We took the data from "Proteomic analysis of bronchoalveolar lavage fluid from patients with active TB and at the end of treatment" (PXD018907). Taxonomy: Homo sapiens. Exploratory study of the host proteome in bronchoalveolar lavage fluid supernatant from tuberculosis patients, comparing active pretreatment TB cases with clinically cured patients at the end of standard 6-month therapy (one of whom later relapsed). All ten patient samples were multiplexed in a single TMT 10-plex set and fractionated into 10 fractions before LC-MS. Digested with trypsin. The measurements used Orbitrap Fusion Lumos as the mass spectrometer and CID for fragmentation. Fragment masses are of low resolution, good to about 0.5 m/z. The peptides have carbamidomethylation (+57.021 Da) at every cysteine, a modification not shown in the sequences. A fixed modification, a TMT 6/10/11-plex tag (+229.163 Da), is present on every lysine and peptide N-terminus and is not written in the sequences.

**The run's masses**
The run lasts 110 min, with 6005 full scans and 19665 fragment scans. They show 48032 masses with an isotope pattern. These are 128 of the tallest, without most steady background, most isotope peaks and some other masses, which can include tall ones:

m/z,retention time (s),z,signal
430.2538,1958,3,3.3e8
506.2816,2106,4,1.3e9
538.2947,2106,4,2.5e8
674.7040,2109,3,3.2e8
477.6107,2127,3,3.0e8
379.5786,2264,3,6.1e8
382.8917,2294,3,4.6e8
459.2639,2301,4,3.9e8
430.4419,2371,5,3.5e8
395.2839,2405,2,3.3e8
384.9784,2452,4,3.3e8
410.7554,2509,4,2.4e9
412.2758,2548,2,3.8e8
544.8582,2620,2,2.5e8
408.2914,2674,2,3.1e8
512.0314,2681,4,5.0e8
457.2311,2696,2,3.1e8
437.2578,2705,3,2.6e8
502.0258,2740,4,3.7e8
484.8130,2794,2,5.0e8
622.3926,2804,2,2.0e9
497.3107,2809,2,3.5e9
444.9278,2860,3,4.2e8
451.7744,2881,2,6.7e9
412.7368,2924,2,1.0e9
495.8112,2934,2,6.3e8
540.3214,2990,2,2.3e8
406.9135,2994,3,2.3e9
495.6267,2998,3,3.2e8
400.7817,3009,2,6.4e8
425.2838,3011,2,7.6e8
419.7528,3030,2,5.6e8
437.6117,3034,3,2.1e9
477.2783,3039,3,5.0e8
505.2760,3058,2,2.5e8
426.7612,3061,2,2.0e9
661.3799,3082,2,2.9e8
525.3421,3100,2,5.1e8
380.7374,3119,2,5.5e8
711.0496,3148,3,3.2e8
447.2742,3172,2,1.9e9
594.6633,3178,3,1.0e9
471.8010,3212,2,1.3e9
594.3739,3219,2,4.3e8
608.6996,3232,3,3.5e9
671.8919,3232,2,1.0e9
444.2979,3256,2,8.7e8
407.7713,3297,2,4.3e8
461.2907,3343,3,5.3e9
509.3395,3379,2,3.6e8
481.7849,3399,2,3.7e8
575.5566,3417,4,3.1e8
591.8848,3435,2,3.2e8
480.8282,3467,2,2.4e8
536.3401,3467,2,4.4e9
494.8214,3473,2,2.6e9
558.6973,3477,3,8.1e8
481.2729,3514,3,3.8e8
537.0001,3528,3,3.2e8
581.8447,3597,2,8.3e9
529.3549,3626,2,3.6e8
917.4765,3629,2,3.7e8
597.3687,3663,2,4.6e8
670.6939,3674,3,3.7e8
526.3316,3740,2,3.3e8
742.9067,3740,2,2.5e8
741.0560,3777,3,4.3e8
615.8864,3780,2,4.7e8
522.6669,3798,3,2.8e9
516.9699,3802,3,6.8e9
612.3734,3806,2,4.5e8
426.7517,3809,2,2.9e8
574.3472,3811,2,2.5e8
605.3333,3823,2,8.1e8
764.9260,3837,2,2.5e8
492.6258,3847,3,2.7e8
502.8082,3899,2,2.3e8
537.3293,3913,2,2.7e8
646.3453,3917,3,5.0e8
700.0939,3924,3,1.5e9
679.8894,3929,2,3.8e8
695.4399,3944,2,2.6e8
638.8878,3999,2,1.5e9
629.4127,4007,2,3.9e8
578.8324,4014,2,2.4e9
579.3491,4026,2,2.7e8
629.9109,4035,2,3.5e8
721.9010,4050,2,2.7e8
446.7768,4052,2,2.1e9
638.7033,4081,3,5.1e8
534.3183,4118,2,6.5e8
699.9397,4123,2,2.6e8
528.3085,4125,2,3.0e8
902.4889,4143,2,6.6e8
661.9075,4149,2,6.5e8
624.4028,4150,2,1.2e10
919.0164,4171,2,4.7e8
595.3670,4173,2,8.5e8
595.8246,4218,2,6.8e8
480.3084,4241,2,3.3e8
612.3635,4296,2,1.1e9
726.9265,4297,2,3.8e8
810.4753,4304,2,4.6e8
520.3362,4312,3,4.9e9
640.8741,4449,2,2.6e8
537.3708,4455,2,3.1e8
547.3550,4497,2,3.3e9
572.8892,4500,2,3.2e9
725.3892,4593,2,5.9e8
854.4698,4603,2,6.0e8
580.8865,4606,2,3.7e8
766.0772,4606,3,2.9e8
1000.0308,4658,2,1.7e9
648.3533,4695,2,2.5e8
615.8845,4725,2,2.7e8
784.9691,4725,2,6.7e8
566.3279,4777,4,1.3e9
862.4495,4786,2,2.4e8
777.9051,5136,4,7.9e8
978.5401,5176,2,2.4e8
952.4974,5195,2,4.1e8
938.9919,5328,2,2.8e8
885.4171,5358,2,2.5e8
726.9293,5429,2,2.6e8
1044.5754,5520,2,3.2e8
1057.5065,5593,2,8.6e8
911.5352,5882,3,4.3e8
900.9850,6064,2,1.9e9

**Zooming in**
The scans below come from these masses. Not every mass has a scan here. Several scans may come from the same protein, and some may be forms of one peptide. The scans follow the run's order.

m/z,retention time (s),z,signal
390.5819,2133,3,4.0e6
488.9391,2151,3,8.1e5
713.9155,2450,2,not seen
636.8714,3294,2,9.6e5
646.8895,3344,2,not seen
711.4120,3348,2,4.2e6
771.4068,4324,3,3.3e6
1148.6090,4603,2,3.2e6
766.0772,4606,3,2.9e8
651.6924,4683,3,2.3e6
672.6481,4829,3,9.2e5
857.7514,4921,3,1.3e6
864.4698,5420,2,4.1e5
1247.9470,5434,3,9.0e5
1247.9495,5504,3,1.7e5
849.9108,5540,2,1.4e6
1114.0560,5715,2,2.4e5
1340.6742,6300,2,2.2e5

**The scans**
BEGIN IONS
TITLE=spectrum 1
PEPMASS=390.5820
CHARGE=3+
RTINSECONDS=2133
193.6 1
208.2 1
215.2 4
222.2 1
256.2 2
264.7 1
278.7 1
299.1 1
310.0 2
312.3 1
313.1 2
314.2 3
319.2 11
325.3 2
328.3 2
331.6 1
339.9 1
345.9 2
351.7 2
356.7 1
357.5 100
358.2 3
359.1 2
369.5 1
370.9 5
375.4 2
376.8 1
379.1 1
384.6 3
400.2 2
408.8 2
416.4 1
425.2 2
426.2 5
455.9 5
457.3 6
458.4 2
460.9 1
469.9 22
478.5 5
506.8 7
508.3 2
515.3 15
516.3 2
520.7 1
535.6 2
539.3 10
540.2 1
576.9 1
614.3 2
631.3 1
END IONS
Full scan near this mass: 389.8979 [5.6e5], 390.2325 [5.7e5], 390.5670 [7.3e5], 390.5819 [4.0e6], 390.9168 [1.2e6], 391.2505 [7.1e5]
Suggested sequence: RGLVGSRPV
Confidence: 0.99
From: Mucin-5B (MUC5B, Q9HC84)
Labelled peaks: 215.2 -> y2; 319.2 -> b4-H2O 2+ or b7 3+; 358.2 -> a1; 400.2 -> b6 2+; 425.2 -> b2-H2O; 426.2 -> b2-NH3; 478.5 -> b7 2+; 515.3 -> y5; 516.3 -> y5 isotope; 539.3 -> b3-NH3; 540.2 -> b3-NH3 isotope; 614.3 -> y6

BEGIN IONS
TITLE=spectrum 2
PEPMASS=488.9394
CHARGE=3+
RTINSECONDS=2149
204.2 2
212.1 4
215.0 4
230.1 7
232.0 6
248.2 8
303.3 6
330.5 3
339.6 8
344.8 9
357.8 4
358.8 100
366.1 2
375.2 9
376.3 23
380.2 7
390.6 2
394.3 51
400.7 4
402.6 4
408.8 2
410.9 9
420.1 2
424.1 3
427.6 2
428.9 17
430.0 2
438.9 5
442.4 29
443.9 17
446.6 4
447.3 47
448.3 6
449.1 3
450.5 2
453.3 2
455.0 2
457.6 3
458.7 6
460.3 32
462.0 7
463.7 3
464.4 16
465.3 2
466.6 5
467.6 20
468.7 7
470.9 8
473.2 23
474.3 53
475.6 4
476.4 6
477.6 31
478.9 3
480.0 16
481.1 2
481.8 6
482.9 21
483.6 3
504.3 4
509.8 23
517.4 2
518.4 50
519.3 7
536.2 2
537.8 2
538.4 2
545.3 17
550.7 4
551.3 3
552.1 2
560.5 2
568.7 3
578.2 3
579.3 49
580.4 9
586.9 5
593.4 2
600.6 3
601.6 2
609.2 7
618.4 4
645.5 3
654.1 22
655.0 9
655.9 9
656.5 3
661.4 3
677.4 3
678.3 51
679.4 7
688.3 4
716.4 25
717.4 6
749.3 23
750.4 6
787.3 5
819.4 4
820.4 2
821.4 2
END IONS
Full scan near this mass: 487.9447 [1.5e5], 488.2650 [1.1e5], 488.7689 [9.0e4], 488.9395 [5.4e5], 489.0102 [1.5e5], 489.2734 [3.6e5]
Suggested sequence: SYVHACAAK
Confidence: 0.99
From: Mucin-5B (MUC5B, Q9HC84) (or a close relative)
Labelled peaks: 358.8 -> b4 2+; 375.2 -> y5 2+; 376.3 -> y1; 394.3 -> b5 2+; 443.9 -> y6 2+; 447.3 -> y2; 448.3 -> y2 isotope; 474.3 -> b6 2+; 482.9 -> p-H2O 3+; 509.8 -> b7 2+; 518.4 -> y3; 519.3 -> y3 isotope; 545.3 -> b8 2+; 551.3 -> a3; 579.3 -> b3; 580.4 -> b3 isotope; 678.3 -> y4; 679.4 -> y4 isotope; 716.4 -> b4; 717.4 -> b4 isotope; 749.3 -> y5; 750.4 -> y5 isotope

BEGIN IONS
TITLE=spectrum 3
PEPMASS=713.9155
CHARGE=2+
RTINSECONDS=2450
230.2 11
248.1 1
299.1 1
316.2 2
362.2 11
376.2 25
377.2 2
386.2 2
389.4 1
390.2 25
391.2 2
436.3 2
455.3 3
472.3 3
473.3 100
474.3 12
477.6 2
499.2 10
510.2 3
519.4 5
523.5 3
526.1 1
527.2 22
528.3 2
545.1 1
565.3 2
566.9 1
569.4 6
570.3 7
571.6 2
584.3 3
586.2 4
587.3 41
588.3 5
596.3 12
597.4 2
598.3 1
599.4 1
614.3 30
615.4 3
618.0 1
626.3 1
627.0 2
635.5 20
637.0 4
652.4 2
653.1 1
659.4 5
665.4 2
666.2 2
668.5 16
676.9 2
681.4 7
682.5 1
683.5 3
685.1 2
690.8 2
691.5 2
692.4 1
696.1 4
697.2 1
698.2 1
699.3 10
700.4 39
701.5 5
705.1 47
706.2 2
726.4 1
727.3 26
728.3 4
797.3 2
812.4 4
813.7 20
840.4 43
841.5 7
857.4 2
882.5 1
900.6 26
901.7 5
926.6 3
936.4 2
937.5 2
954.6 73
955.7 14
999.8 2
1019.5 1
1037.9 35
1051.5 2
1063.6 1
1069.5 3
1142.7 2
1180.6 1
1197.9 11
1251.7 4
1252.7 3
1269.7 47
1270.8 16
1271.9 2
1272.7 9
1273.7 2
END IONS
Suggested sequence: CHSIINPK
Confidence: 0.99
From: Mucin-5B (MUC5B, Q9HC84)
Labelled peaks: 362.2 -> a1; 376.2 -> y1; 377.2 -> y1 isotope; 390.2 -> b1; 391.2 -> b1 isotope; 455.3 -> y2-H2O; 473.3 -> y2; 474.3 -> y2 isotope; 499.2 -> a2; 519.4 -> y7 2+; 527.2 -> b2; 528.3 -> b2 isotope; 569.4 -> y3-H2O; 570.3 -> y3-NH3; 586.2 -> a3; 587.3 -> y3; 588.3 -> y3 isotope; 596.3 -> b3-H2O; 597.4 -> b3-H2O isotope; 614.3 -> b3; 615.4 -> b3 isotope; 683.5 -> y4-NH3; 699.3 -> a4; 700.4 -> y4; 701.5 -> y4 isotope; 705.1 -> p-H2O 2+; 727.3 -> b4; 728.3 -> b4 isotope; 812.4 -> a5; 813.7 -> y5; 840.4 -> b5; 841.5 -> b5 isotope; 900.6 -> y6; 901.7 -> y6 isotope; 954.6 -> b6; 955.7 -> b6 isotope; 1037.9 -> y7

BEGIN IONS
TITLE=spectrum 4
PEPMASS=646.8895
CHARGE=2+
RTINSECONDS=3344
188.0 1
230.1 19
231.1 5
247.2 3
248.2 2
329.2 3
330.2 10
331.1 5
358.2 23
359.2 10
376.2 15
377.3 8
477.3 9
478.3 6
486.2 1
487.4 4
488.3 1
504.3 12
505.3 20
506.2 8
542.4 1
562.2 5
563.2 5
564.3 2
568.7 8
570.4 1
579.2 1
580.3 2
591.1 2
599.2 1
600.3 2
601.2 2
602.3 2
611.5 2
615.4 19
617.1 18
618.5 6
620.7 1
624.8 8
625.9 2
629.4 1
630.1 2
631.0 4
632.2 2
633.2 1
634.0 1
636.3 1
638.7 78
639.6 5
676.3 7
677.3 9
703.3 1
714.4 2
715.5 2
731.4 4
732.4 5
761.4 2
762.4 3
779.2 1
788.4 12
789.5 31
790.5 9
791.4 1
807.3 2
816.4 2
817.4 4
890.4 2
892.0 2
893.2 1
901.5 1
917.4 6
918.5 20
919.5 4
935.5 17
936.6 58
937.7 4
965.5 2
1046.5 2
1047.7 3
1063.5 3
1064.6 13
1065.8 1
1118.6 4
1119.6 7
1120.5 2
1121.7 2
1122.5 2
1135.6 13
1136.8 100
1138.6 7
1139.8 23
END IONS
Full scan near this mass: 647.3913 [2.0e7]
Suggested sequence: QFGNLQK
Confidence: 0.99
From: Mucin-5B (MUC5B, Q9HC84)
Labelled peaks: 330.2 -> a1; 358.2 -> b1; 376.2 -> y1; 477.3 -> a2; 504.3 -> y2; 505.3 -> b2; 506.2 -> b2 isotope; 562.2 -> b3; 600.3 -> y3-NH3; 638.7 -> p-NH3 2+; 676.3 -> b4; 731.4 -> y4; 788.4 -> y5; 789.5 -> b5; 790.5 -> b5 isotope; 917.4 -> b6; 918.5 -> y6-NH3; 919.5 -> y6-NH3 isotope; 935.5 -> y6

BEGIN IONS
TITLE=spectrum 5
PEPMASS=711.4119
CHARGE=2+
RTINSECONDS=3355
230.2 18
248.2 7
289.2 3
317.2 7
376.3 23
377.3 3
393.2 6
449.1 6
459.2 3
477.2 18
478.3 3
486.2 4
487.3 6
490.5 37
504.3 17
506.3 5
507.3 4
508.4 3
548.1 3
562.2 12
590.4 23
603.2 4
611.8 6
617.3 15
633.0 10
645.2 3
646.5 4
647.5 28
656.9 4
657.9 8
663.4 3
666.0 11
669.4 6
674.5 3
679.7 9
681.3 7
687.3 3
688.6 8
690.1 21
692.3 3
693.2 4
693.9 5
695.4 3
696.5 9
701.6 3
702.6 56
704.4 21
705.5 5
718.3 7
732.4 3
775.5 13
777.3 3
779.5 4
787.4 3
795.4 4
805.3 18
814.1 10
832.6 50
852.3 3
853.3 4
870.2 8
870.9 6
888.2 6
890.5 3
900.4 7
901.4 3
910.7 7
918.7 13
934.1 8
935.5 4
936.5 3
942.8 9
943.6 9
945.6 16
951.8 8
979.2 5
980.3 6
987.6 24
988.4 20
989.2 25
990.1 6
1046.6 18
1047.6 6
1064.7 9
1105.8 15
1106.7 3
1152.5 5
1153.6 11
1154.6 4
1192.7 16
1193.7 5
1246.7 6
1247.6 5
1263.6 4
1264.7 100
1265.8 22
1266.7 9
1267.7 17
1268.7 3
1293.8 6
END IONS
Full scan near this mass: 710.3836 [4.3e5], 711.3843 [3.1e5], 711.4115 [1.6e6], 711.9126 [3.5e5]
Suggested sequence: SCLGASLQK
Confidence: 0.99
From: Mucin-5B (MUC5B, Q9HC84)
Labelled peaks: 289.2 -> a1; 317.2 -> b1; 376.3 -> y1; 377.3 -> y1 isotope; 449.1 -> a2; 459.2 -> b2-H2O; 477.2 -> b2; 478.3 -> b2 isotope; 487.3 -> y2-NH3; 504.3 -> y2; 562.2 -> a3; 590.4 -> b3; 617.3 -> y3; 702.6 -> p-H2O 2+; 704.4 -> y4; 705.5 -> y4 isotope; 718.3 -> b5; 775.5 -> y5; 787.4 -> b6-H2O; 805.3 -> b6; 832.6 -> y6; 890.5 -> a7; 900.4 -> b7-H2O; 901.4 -> b7-H2O isotope; 945.6 -> y7; 1046.6 -> b8; 1047.6 -> b8 isotope; 1105.8 -> y8; 1106.7 -> y8 isotope

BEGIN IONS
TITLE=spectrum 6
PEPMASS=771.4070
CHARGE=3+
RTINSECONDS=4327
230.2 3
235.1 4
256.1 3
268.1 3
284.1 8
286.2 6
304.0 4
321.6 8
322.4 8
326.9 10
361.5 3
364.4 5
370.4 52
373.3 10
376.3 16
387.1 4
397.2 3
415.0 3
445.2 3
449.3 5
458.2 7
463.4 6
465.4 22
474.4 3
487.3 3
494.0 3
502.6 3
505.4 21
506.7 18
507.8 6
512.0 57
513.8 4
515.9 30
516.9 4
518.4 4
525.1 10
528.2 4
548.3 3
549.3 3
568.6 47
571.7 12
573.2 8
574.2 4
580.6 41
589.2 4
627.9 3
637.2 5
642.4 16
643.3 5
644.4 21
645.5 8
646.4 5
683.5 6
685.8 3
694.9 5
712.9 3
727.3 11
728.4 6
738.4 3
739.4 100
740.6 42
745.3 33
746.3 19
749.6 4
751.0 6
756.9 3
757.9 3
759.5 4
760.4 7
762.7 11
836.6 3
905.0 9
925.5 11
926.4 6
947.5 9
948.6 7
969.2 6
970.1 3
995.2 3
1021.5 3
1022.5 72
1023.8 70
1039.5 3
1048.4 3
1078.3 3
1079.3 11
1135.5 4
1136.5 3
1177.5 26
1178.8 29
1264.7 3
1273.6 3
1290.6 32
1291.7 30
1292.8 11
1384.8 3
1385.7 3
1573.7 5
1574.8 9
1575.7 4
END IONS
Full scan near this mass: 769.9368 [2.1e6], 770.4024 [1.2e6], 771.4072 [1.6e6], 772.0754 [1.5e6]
Suggested sequence: SGAQATW[+15.9949]TELPWPHEK
Confidence: 0.90
From: Hemopexin (HPX, P02790)
Labelled peaks: 321.6 -> y3 2+; 370.4 -> y4 2+; 373.3 -> b6 2+; 376.3 -> y1; 445.2 -> b3; 487.3 -> y2-H2O; 505.4 -> y2; 512.0 -> y6 2+; 515.9 -> b8-H2O 2+; 525.1 -> b8 2+; 568.6 -> y7 2+; 573.2 -> b4; 574.2 -> b4 isotope; 580.6 -> y12 3+ or b9-H2O 2+; 589.2 -> b9 2+; 642.4 -> y3; 643.3 -> y3 isotope; 644.4 -> b5; 645.5 -> b5 isotope; 683.5 -> y9 2+; 727.3 -> b6-H2O; 739.4 -> y4; 740.6 -> y4 isotope; 745.3 -> b6; 746.3 -> b6 isotope; 925.5 -> y5; 926.4 -> y5 isotope; 947.5 -> b7; 948.6 -> b7 isotope; 969.2 -> b15 2+; 1022.5 -> y6; 1048.4 -> b8; 1177.5 -> b9; 1264.7 -> y8; 1273.6 -> b10-NH3; 1290.6 -> b10; 1291.7 -> b10 isotope; 1573.7 -> b12

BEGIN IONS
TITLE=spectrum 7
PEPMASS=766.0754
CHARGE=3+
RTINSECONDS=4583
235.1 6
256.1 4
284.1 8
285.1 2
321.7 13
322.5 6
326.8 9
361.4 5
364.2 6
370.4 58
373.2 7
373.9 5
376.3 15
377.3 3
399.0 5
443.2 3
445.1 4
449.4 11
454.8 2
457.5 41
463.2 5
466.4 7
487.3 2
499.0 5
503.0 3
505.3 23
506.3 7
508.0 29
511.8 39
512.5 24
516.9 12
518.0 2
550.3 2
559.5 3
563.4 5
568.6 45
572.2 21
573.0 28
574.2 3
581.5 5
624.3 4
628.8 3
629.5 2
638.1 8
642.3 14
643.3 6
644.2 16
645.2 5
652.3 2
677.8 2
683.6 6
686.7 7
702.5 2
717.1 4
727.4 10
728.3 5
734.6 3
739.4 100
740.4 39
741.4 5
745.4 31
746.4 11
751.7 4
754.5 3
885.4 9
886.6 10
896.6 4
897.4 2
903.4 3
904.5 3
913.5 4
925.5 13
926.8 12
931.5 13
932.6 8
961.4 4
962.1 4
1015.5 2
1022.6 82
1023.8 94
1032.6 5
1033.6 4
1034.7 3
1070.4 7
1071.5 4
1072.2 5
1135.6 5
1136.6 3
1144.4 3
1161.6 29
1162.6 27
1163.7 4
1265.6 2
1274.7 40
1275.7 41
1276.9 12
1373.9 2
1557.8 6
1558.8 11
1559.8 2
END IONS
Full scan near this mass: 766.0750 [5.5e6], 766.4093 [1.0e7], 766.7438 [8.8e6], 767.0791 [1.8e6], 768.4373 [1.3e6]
Relative to scan 6, the neutral mass is about 15.99 Da lighter. Shared peaks include scan 6's y3, y3 2+, y4, y4 2+, y5, y6, y6 2+ and y7 2+. Moved by the same mass, divided by the ion's charge: that scan's b7 to 931.5, b8 to 1032.6, b8 2+ to 516.9, b9 to 1161.6, b9 2+ to 581.5.
Suggested sequence: SGAQATWTELPWPHEK
Confidence: 0.99
From: Hemopexin (HPX, P02790)
Labelled peaks: 321.7 -> y3 2+; 370.4 -> y4 2+; 376.3 -> y1; 377.3 -> y1 isotope; 463.2 -> y5 2+; 487.3 -> y2-H2O; 505.3 -> y2; 506.3 -> y2 isotope; 508.0 -> b8-H2O 2+; 511.8 -> y6 2+; 516.9 -> b8 2+; 568.6 -> y7 2+; 572.2 -> b9-H2O 2+; 581.5 -> b9 2+; 642.3 -> y3; 643.3 -> y3 isotope; 644.2 -> b5; 645.2 -> b5 isotope; 727.4 -> b6-H2O; 739.4 -> y4; 740.4 -> y4 isotope; 745.4 -> b6; 746.4 -> b6 isotope; 896.6 -> b14 2+; 913.5 -> b7-H2O; 925.5 -> y5; 926.8 -> y13 2+; 931.5 -> b7; 932.6 -> b7 isotope; 962.1 -> y14 2+; 1015.5 -> b8-NH3; 1022.6 -> y6; 1032.6 -> b8; 1033.6 -> b8 isotope; 1135.6 -> y7; 1136.6 -> y7 isotope; 1161.6 -> b9; 1274.7 -> b10; 1557.8 -> b12

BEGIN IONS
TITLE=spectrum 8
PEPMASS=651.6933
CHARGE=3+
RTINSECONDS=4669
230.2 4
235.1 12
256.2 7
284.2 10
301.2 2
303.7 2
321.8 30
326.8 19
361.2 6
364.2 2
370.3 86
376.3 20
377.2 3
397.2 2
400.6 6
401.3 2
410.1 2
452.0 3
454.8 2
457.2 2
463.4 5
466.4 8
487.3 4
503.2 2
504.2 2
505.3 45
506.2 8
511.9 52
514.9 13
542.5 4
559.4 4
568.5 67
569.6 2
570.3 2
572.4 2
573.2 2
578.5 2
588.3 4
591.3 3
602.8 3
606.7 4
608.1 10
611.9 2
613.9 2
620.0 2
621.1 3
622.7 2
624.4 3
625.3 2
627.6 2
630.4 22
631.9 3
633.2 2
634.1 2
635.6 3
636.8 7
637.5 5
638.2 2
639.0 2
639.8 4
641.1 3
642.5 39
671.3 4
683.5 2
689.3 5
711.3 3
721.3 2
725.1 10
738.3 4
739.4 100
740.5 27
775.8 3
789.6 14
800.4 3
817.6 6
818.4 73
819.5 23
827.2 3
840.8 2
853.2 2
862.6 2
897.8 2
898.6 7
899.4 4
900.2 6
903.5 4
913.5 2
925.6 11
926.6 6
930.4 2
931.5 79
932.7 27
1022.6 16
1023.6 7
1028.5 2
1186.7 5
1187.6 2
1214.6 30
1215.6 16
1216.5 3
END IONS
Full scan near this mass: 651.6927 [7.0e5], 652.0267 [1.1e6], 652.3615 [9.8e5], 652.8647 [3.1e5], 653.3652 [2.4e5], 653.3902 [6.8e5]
Compared with scan 7, this peptide measures about 343.15 Da lighter. Shared peaks include that scan's y3, y3 2+, y4, y4 2+, y5, y6, y6 2+ and y7 2+. Moved by the same mass: that scan's b5 to 301.2 (b1 here), b7 to 588.3 (b3 here), b8 to 689.3 (b4 here), b9 to 818.4 (b5 here), b10 to 931.5 (b6 here).
Suggested sequence: ATWTELPWPHEK
Confidence: 0.99
From: Hemopexin (HPX, P02790)
Labelled peaks: 301.2 -> b1; 321.8 -> y3 2+; 370.3 -> y4 2+; 376.3 -> y1; 377.2 -> y1 isotope; 466.4 -> b6 2+; 487.3 -> y2-H2O; 505.3 -> y2; 506.2 -> y2 isotope; 511.9 -> y6 2+; 514.9 -> b7 2+; 568.5 -> y7 2+; 588.3 -> b3; 608.1 -> b8 2+; 642.5 -> y3; 689.3 -> b4; 725.1 -> b10 2+; 739.4 -> y4; 740.5 -> y4 isotope; 789.6 -> b11 2+; 800.4 -> b5-H2O; 818.4 -> b5; 819.5 -> b5 isotope; 913.5 -> b6-H2O; 925.6 -> y5; 926.6 -> y5 isotope; 931.5 -> b6; 932.7 -> b6 isotope; 1022.6 -> y6; 1023.6 -> y6 isotope; 1028.5 -> b7; 1214.6 -> b8; 1215.6 -> b8 isotope

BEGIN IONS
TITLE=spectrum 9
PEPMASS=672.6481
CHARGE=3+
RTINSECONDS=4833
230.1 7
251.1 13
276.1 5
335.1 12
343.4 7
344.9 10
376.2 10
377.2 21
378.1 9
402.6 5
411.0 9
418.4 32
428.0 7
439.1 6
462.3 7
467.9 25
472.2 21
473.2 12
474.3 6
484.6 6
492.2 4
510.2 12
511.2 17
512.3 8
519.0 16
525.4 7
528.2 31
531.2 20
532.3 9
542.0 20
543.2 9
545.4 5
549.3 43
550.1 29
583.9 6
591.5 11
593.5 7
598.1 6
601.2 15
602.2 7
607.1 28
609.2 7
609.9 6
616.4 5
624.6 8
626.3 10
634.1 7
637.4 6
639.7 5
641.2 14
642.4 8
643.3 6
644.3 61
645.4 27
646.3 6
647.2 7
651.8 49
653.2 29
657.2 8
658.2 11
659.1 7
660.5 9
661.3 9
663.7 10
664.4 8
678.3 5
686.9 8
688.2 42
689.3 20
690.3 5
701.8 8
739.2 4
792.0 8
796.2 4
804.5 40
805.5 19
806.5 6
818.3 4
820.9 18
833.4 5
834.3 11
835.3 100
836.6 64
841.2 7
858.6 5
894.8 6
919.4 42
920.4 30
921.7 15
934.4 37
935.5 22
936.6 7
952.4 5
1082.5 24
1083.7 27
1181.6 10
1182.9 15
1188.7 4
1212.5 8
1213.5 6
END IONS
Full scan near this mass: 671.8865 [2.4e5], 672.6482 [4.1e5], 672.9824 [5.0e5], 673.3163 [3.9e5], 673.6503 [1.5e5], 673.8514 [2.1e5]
Suggested sequence: FPGLCN[+0.9840]YVFSEHCR
Confidence: 0.99
From: Mucin-5B (MUC5B, Q9HC84)
Labelled peaks: 335.1 -> y2; 344.9 -> y5 2+; 377.2 -> b1; 418.4 -> y6 2+; 467.9 -> y7 2+; 472.2 -> y3; 531.2 -> b3; 532.3 -> b3 isotope; 542.0 -> b7 2+; 549.3 -> y8 2+; 591.5 -> b8 2+; 601.2 -> y4; 602.2 -> y4 isotope; 616.4 -> a4; 626.3 -> b4-H2O; 644.3 -> b4; 645.4 -> b4 isotope; 686.9 -> y10 2+; 688.2 -> y5; 689.3 -> y5 isotope; 804.5 -> b5; 805.5 -> b5 isotope; 818.3 -> y6-NH3; 835.3 -> y6; 919.4 -> b6; 920.4 -> b6 isotope; 921.7 -> b13 2+; 934.4 -> y7; 935.5 -> y7 isotope; 1082.5 -> b7; 1181.6 -> b8; 1212.5 -> y9; 1213.5 -> y9 isotope

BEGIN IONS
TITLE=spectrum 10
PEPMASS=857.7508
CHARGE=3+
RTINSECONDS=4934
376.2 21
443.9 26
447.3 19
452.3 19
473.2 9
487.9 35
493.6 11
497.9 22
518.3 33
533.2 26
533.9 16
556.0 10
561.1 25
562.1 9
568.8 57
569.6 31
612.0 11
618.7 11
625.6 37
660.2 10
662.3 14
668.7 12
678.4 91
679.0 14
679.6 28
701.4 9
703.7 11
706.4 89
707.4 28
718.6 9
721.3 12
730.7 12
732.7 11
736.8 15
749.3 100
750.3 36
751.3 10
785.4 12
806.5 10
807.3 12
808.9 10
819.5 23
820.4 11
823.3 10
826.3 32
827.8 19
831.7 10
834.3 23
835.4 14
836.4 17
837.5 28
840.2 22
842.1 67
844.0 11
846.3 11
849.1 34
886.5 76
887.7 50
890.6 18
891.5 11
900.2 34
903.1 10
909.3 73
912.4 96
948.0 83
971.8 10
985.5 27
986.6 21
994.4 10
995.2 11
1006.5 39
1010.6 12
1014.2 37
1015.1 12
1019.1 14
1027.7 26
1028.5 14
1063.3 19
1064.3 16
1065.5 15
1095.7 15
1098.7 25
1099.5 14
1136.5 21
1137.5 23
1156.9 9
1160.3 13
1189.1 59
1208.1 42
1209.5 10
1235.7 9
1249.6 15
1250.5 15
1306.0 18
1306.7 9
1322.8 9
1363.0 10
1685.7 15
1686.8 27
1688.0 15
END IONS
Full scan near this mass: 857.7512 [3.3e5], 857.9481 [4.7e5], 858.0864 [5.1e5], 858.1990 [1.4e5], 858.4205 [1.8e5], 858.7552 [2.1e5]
Relative to scan 2, the neutral mass is about 1106.43 Da heavier. Shared peaks include scan 2's y1, y2, y3, y4, y5 and y6 2+. Moved by the same mass, divided by the ion's charge: that scan's b3 to 1685.7 (b13 here), b6 2+ to 1027.7 (b16 2+ here), b8 2+ to 1098.7 (b18 2+ here).
Suggested sequence: SEDCLCAALSSYVHACAAK
Confidence: 0.99
From: Mucin-5B (MUC5B, Q9HC84) (or a close relative)
Labelled peaks: 376.2 -> y1; 443.9 -> y6 2+; 447.3 -> y2; 518.3 -> y3; 533.2 -> a3 or b7 2+; 561.1 -> b3; 562.1 -> b3 isotope; 618.7 -> y9 2+; 625.6 -> b9 2+; 678.4 -> y4; 718.6 -> y11 2+; 721.3 -> b4; 749.3 -> y5; 750.3 -> y5 isotope; 834.3 -> b5; 835.4 -> b5 isotope; 886.5 -> y6; 903.1 -> b14-H2O 2+; 985.5 -> y7; 986.6 -> y7 isotope; 994.4 -> b6; 1027.7 -> b16 2+; 1063.3 -> b17 2+ or y17 2+; 1098.7 -> b18 2+; 1136.5 -> b8; 1235.7 -> y9; 1249.6 -> b9; 1250.5 -> b9 isotope; 1322.8 -> y10; 1685.7 -> b13

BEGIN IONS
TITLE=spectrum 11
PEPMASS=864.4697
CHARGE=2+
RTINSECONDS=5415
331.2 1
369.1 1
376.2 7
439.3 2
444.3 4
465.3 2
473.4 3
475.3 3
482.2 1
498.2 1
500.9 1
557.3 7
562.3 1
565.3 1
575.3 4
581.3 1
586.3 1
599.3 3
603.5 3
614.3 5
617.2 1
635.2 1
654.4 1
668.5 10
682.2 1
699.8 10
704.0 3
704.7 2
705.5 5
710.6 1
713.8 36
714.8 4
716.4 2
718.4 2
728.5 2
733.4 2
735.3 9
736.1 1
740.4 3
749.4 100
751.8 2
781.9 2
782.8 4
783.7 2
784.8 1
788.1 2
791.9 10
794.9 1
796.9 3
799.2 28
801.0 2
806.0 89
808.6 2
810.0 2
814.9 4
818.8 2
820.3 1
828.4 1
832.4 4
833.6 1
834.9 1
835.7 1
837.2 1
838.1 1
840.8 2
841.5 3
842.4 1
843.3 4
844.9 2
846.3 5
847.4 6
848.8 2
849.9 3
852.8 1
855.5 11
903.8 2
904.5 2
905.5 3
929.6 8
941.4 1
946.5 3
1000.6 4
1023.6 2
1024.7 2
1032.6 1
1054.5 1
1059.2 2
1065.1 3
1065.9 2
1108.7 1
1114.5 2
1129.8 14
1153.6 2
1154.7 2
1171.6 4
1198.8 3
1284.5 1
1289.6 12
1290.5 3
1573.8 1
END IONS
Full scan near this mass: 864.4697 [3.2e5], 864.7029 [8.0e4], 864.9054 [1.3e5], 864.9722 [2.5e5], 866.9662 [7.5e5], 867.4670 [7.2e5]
Suggested sequence: TLLGPAFAECHALV
Confidence: 0.99
From: Mucin-5B (MUC5B, Q9HC84)
Labelled peaks: 444.3 -> b2; 557.3 -> b3; 599.3 -> y5; 614.3 -> b4; 699.8 -> y13 2+; 713.8 -> b11 2+; 728.5 -> y6; 749.4 -> b12 2+; 799.2 -> y7; 806.0 -> b13 2+; 855.5 -> p-H2O 2+; 929.6 -> b7; 946.5 -> y8; 1000.6 -> b8; 1114.5 -> y10; 1129.8 -> b9; 1153.6 -> y11-H2O; 1154.7 -> y11-H2O isotope; 1171.6 -> y11; 1289.6 -> b10; 1290.5 -> b10 isotope

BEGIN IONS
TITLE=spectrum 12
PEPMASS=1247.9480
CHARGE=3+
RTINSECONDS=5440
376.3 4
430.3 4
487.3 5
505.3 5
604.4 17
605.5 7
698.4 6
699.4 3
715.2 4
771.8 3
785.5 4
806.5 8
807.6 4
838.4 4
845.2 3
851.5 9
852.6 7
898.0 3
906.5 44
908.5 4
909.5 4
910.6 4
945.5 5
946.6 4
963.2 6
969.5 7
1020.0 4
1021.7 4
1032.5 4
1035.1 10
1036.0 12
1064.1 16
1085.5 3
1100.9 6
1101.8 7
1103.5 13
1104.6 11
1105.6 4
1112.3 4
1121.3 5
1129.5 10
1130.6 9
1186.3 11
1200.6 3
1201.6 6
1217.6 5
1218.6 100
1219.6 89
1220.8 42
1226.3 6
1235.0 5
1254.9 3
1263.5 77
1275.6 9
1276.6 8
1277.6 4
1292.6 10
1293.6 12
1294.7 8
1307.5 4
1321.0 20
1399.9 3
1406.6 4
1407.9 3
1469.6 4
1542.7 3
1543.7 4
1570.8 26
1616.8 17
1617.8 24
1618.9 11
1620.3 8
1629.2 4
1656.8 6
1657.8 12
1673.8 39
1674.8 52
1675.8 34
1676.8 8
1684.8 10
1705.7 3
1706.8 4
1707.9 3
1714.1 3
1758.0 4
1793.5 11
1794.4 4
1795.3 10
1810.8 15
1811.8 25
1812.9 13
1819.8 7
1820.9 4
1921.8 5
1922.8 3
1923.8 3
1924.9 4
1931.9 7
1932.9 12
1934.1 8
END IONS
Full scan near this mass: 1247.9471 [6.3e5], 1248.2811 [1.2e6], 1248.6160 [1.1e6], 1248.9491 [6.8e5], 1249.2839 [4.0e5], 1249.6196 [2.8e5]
Suggested sequence: unknown

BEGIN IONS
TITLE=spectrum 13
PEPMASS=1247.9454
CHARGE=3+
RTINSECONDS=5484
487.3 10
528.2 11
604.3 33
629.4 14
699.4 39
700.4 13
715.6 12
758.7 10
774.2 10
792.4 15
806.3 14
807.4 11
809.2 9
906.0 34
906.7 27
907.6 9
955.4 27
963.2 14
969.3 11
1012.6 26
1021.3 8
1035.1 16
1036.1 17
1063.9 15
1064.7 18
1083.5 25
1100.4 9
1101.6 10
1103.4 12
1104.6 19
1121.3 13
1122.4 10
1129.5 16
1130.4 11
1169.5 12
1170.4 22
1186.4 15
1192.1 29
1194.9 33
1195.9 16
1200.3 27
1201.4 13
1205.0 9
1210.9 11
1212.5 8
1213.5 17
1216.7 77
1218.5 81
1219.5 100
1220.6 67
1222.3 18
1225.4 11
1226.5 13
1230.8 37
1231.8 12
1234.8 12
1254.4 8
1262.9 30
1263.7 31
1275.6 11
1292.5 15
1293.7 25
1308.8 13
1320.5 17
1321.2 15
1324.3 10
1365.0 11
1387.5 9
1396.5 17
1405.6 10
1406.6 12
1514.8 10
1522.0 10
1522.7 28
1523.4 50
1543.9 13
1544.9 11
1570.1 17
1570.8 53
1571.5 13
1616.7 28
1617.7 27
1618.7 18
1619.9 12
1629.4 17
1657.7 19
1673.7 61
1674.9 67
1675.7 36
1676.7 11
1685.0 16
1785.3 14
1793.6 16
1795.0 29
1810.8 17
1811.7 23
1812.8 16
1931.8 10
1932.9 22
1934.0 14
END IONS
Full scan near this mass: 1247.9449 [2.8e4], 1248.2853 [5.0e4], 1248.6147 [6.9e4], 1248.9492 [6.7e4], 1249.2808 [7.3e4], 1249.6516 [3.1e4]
Suggested sequence: SLGPNSCSAN[+0.9840]GPGLYLIHGPNLYCYSDVEK
Confidence: 0.65
Could also be: SLGPN[+0.9840]SCSANGPGLYLIHGPNLYCYSDVEK [0.20]
From: Hemopexin (HPX, P02790)
Labelled peaks (best match): 487.3 -> b3; 604.3 -> y3; 806.3 -> y5; 906.0 -> y13 2+; 969.3 -> y6; 1035.1 -> b18 2+; 1100.4 -> y16 2+; 1103.4 -> b9; 1129.5 -> y7; 1130.4 -> y7 isotope; 1216.7 -> b22-H2O 2+; 1218.5 -> b10; 1262.9 -> y20 2+; 1292.5 -> y8; 1320.5 -> y21 2+; 1387.5 -> y9-H2O or b24 2+; 1405.6 -> y9; 1522.7 -> y25 2+; 1570.8 -> y26-H2O 2+; 1616.7 -> y11; 1617.7 -> y11 isotope; 1673.7 -> y12; 1674.9 -> y12 isotope; 1810.8 -> y13; 1811.7 -> y13 isotope; 1931.8 -> b17

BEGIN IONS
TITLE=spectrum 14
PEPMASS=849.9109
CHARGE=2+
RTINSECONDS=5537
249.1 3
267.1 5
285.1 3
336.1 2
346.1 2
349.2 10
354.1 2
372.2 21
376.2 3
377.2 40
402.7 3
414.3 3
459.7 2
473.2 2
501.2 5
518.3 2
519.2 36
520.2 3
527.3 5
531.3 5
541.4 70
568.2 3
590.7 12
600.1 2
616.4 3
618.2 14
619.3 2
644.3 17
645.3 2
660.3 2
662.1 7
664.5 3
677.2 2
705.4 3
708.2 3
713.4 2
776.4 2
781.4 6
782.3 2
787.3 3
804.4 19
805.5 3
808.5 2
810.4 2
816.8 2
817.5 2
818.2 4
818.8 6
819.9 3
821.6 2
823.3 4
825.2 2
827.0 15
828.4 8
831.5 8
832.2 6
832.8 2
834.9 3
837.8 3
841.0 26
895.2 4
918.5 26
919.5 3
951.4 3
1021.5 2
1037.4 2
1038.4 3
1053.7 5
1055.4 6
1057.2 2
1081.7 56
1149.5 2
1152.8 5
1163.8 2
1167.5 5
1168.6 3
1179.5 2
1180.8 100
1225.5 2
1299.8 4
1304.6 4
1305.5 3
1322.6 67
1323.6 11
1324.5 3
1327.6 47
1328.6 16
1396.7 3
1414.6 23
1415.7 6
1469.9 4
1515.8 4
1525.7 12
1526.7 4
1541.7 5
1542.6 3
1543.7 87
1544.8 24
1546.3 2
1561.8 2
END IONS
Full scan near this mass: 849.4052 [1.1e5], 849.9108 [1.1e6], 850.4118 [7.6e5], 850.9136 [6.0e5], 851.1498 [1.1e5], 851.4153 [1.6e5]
Relative to scan 9, this peptide measures about 317.12 Da lighter. Recurring here: scan 9's b1, b3, b4 and b5.
Suggested sequence: FPGLCNYVFSEH
Confidence: 0.99
From: Mucin-5B (MUC5B, Q9HC84) (or a close relative)
Labelled peaks: 267.1 -> y2-H2O; 285.1 -> y2; 349.2 -> a1; 354.1 -> y3-H2O; 372.2 -> y3; 377.2 -> b1; 501.2 -> y4-H2O; 519.2 -> y4; 520.2 -> y4 isotope; 531.3 -> b3; 616.4 -> a4; 618.2 -> y5; 619.3 -> y5 isotope; 644.3 -> b4; 645.3 -> b4 isotope; 776.4 -> a5; 781.4 -> y6; 782.3 -> y6 isotope; 804.4 -> b5; 805.5 -> b5 isotope; 841.0 -> p-H2O 2+; 918.5 -> b6; 919.5 -> b6 isotope; 1037.4 -> y8-H2O; 1038.4 -> y8-NH3; 1055.4 -> y8; 1225.5 -> y10; 1304.6 -> y11-H2O; 1322.6 -> y11; 1323.6 -> y11 isotope; 1327.6 -> b9; 1328.6 -> b9 isotope; 1396.7 -> b10-H2O; 1414.6 -> b10; 1415.7 -> b10 isotope; 1525.7 -> b11-H2O; 1543.7 -> b11; 1544.8 -> b11 isotope

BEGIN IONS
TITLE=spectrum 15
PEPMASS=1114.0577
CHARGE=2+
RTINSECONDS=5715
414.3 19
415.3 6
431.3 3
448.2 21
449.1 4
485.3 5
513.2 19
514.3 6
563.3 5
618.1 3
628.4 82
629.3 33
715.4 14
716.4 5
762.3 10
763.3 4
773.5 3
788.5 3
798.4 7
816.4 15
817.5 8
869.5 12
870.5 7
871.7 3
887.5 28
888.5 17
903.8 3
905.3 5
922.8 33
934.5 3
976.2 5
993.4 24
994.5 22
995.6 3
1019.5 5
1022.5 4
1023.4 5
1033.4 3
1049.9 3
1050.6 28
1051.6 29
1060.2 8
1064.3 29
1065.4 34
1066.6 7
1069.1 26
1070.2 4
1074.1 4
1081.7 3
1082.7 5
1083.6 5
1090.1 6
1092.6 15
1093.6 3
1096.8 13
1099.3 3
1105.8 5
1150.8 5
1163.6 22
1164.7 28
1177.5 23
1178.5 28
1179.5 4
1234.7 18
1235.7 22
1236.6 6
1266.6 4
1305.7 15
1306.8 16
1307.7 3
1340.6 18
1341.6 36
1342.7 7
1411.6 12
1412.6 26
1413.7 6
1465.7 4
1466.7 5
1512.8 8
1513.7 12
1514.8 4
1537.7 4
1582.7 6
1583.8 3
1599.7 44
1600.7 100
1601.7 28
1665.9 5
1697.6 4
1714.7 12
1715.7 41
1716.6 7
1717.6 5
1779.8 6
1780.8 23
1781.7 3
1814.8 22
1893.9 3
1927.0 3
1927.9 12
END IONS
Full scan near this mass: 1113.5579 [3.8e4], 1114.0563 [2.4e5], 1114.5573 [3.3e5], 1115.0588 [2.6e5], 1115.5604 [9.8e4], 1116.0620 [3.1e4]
Suggested sequence: ALVDSTAYLAACAQDLCR
Confidence: 0.99
From: Mucin-5B (MUC5B, Q9HC84)
Labelled peaks: 414.3 -> b2; 415.3 -> b2 isotope; 431.3 -> y3-NH3; 448.2 -> y3; 449.1 -> y3 isotope; 485.3 -> a3; 513.2 -> b3; 514.3 -> b3 isotope; 563.3 -> y4; 628.4 -> b4; 629.3 -> b4 isotope; 715.4 -> b5; 716.4 -> b5 isotope; 762.3 -> y6; 763.3 -> y6 isotope; 788.5 -> a6; 798.4 -> b6-H2O; 816.4 -> b6; 817.5 -> b6 isotope; 869.5 -> b7-H2O; 887.5 -> b7; 888.5 -> b7 isotope; 905.3 -> y7-NH3; 993.4 -> y8; 1022.5 -> a8; 1050.6 -> b8; 1064.3 -> y9; 1163.6 -> b9; 1177.5 -> y10; 1234.7 -> b10; 1305.7 -> b11; 1306.8 -> b11 isotope; 1340.6 -> y11; 1411.6 -> y12; 1465.7 -> b12; 1512.8 -> y13; 1582.7 -> y14-NH3; 1583.8 -> y14-NH3 isotope; 1599.7 -> y14; 1697.6 -> y15-NH3; 1714.7 -> y15; 1779.8 -> b15

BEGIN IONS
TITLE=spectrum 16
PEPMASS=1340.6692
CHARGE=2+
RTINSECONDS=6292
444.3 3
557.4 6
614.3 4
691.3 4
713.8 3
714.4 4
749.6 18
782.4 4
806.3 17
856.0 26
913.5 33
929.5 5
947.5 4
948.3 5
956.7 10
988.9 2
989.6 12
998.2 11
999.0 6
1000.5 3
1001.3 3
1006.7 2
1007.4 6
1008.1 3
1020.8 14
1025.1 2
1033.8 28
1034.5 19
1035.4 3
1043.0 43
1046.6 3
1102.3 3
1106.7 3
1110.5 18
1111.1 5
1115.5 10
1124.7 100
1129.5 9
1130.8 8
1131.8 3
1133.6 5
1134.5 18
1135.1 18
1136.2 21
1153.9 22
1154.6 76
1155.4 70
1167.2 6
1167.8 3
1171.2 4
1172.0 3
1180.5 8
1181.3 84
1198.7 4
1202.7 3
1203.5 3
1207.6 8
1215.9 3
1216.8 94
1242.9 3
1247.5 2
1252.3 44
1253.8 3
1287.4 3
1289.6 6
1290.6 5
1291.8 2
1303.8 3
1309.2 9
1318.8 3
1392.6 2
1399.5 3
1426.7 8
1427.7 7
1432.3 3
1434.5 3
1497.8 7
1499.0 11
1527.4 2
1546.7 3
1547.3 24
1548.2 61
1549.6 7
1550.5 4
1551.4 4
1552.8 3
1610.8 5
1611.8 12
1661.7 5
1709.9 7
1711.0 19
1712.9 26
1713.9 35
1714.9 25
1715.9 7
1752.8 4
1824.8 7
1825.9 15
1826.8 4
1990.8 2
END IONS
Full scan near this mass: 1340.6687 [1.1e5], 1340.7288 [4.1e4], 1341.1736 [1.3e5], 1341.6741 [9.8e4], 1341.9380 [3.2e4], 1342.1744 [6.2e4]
Relative to scan 11, the neutral mass is about 952.40 Da heavier. Shared peaks include that scan's b3, b4, b7, b8, b9, b10, b12 2+ and b13 2+.
Suggested sequence: TLLGPAFAECHALVDSTAYLAAC
Confidence: 0.99
From: Mucin-5B (MUC5B, Q9HC84)
Labelled peaks: 444.3 -> b2; 557.4 -> b3; 614.3 -> b4; 749.6 -> b12 2+; 782.4 -> b6; 806.3 -> b13 2+; 913.5 -> b15 2+; 929.5 -> b7; 956.7 -> b16 2+; 998.2 -> b17-H2O 2+; 1000.5 -> b8; 1034.5 -> y19 2+; 1043.0 -> b18 2+; 1129.5 -> b9; 1289.6 -> b10; 1290.6 -> b10 isotope; 1426.7 -> b11; 1427.7 -> b11 isotope; 1497.8 -> b12; 1610.8 -> b13; 1709.9 -> b14; 1824.8 -> b15

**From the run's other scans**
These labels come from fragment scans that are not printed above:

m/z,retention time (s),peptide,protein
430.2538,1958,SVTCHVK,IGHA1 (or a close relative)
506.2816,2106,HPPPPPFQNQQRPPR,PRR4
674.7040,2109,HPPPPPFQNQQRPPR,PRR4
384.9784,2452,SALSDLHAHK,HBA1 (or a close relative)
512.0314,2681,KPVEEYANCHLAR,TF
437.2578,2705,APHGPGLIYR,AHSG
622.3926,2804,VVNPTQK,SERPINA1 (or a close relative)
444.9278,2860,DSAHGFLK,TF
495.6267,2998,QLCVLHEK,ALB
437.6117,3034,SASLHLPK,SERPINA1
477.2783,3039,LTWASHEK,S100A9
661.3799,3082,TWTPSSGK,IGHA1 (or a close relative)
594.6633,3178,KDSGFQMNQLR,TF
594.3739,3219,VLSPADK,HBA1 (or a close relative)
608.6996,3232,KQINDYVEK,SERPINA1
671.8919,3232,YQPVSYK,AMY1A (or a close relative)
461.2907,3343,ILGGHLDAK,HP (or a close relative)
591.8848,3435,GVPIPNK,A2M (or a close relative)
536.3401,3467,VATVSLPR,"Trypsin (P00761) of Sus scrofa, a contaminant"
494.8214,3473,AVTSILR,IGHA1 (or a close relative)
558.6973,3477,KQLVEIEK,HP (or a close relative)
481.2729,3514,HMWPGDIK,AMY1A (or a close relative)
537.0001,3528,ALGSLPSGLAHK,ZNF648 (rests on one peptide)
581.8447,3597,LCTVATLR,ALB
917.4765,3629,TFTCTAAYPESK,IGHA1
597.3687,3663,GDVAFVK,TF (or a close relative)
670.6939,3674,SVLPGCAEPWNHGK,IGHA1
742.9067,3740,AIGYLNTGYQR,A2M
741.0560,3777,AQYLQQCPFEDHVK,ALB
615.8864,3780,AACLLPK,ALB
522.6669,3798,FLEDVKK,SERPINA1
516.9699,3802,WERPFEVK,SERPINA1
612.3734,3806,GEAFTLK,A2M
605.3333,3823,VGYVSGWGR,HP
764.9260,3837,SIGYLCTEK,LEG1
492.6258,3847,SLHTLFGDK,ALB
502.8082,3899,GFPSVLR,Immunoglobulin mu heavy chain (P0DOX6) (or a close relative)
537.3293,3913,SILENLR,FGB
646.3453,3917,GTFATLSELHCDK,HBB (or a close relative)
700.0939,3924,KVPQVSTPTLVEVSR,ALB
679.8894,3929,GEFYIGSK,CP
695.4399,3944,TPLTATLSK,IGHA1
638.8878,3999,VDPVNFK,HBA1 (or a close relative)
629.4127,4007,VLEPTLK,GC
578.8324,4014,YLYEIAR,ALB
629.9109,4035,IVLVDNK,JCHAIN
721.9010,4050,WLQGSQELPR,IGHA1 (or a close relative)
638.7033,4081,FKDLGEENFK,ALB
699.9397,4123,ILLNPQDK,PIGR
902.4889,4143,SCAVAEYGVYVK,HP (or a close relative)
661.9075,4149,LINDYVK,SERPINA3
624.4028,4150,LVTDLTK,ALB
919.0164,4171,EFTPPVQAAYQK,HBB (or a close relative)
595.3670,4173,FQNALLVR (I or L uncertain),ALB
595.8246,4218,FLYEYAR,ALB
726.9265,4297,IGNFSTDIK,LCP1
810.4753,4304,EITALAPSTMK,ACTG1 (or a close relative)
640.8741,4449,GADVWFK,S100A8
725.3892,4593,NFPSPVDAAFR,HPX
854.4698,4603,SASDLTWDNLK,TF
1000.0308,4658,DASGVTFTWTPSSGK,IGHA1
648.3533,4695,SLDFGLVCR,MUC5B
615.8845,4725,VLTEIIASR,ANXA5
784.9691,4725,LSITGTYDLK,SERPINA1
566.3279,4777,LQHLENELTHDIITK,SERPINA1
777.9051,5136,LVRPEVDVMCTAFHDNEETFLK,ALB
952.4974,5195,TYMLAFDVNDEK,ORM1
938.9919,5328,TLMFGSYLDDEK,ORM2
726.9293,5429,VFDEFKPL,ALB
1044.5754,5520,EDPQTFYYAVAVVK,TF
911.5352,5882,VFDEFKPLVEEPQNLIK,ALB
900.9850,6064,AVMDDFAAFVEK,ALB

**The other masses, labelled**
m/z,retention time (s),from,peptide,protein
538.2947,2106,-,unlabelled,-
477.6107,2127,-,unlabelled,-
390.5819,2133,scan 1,RGLVGSRPV,MUC5B
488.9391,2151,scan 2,SYVHACAAK,MUC5B (or a close relative)
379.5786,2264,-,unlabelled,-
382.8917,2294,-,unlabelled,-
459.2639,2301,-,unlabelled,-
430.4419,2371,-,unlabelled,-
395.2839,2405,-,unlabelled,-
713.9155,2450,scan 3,CHSIINPK,MUC5B
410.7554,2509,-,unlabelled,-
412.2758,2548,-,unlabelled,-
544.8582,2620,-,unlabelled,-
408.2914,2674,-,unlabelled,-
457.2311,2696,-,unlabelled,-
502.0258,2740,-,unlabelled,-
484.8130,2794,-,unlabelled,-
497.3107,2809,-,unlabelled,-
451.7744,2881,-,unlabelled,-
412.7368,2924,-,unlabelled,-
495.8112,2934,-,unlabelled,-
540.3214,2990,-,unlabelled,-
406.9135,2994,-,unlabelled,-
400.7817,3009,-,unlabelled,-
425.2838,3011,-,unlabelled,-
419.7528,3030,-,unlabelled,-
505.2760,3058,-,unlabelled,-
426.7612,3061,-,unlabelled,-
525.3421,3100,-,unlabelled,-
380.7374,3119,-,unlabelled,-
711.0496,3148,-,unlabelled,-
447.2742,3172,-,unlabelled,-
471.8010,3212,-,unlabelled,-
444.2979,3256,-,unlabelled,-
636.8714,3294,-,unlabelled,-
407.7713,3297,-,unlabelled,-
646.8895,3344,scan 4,QFGNLQK,MUC5B
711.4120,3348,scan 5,SCLGASLQK,MUC5B
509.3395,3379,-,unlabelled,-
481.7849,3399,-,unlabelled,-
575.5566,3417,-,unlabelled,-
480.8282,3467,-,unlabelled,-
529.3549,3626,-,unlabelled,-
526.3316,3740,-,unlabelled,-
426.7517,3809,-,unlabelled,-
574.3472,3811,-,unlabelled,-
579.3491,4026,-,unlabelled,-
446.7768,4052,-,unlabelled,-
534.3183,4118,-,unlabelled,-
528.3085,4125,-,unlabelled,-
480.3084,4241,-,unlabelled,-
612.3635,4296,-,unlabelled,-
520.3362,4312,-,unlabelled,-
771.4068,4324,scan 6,SGAQATW[+15.9949]TELPWPHEK,HPX
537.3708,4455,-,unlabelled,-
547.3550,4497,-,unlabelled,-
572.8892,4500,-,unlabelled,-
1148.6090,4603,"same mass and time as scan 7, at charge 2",SGAQATWTELPWPHEK,HPX
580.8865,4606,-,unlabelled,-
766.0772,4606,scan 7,SGAQATWTELPWPHEK,HPX
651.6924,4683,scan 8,ATWTELPWPHEK,HPX
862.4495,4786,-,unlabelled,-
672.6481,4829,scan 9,FPGLCN[+0.9840]YVFSEHCR,MUC5B
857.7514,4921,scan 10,SEDCLCAALSSYVHACAAK,MUC5B (or a close relative)
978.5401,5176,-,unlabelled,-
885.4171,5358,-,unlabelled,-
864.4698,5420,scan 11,TLLGPAFAECHALV,MUC5B
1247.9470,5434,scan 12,unlabelled,-
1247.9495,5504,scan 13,SLGPNSCSAN[+0.9840]GPGLYLIHGPNLYCYSDVEK (site uncertain),HPX
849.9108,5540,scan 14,FPGLCNYVFSEH,MUC5B (or a close relative)
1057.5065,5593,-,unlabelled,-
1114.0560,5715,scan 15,ALVDSTAYLAACAQDLCR,MUC5B
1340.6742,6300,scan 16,TLLGPAFAECHALVDSTAYLAAC,MUC5B

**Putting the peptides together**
- Scans 1, 2, 3, 4, 5, 9, 10, 11, 14, 15 and 16: 11 peptides of Mucin-5B (MUC5B, Q9HC84). These scans cover residues 95-108, 120-128, 230-236, 265-293, 635-642, 658-676 and 782-790 of its 5762 residues. 3 of the peptides could also come from a close relative.
- Scans 6, 7, 8 and 13: 3 peptides of Hemopexin (HPX, P02790). These scans cover residues 387-402 and 412-441 of its 462 residues.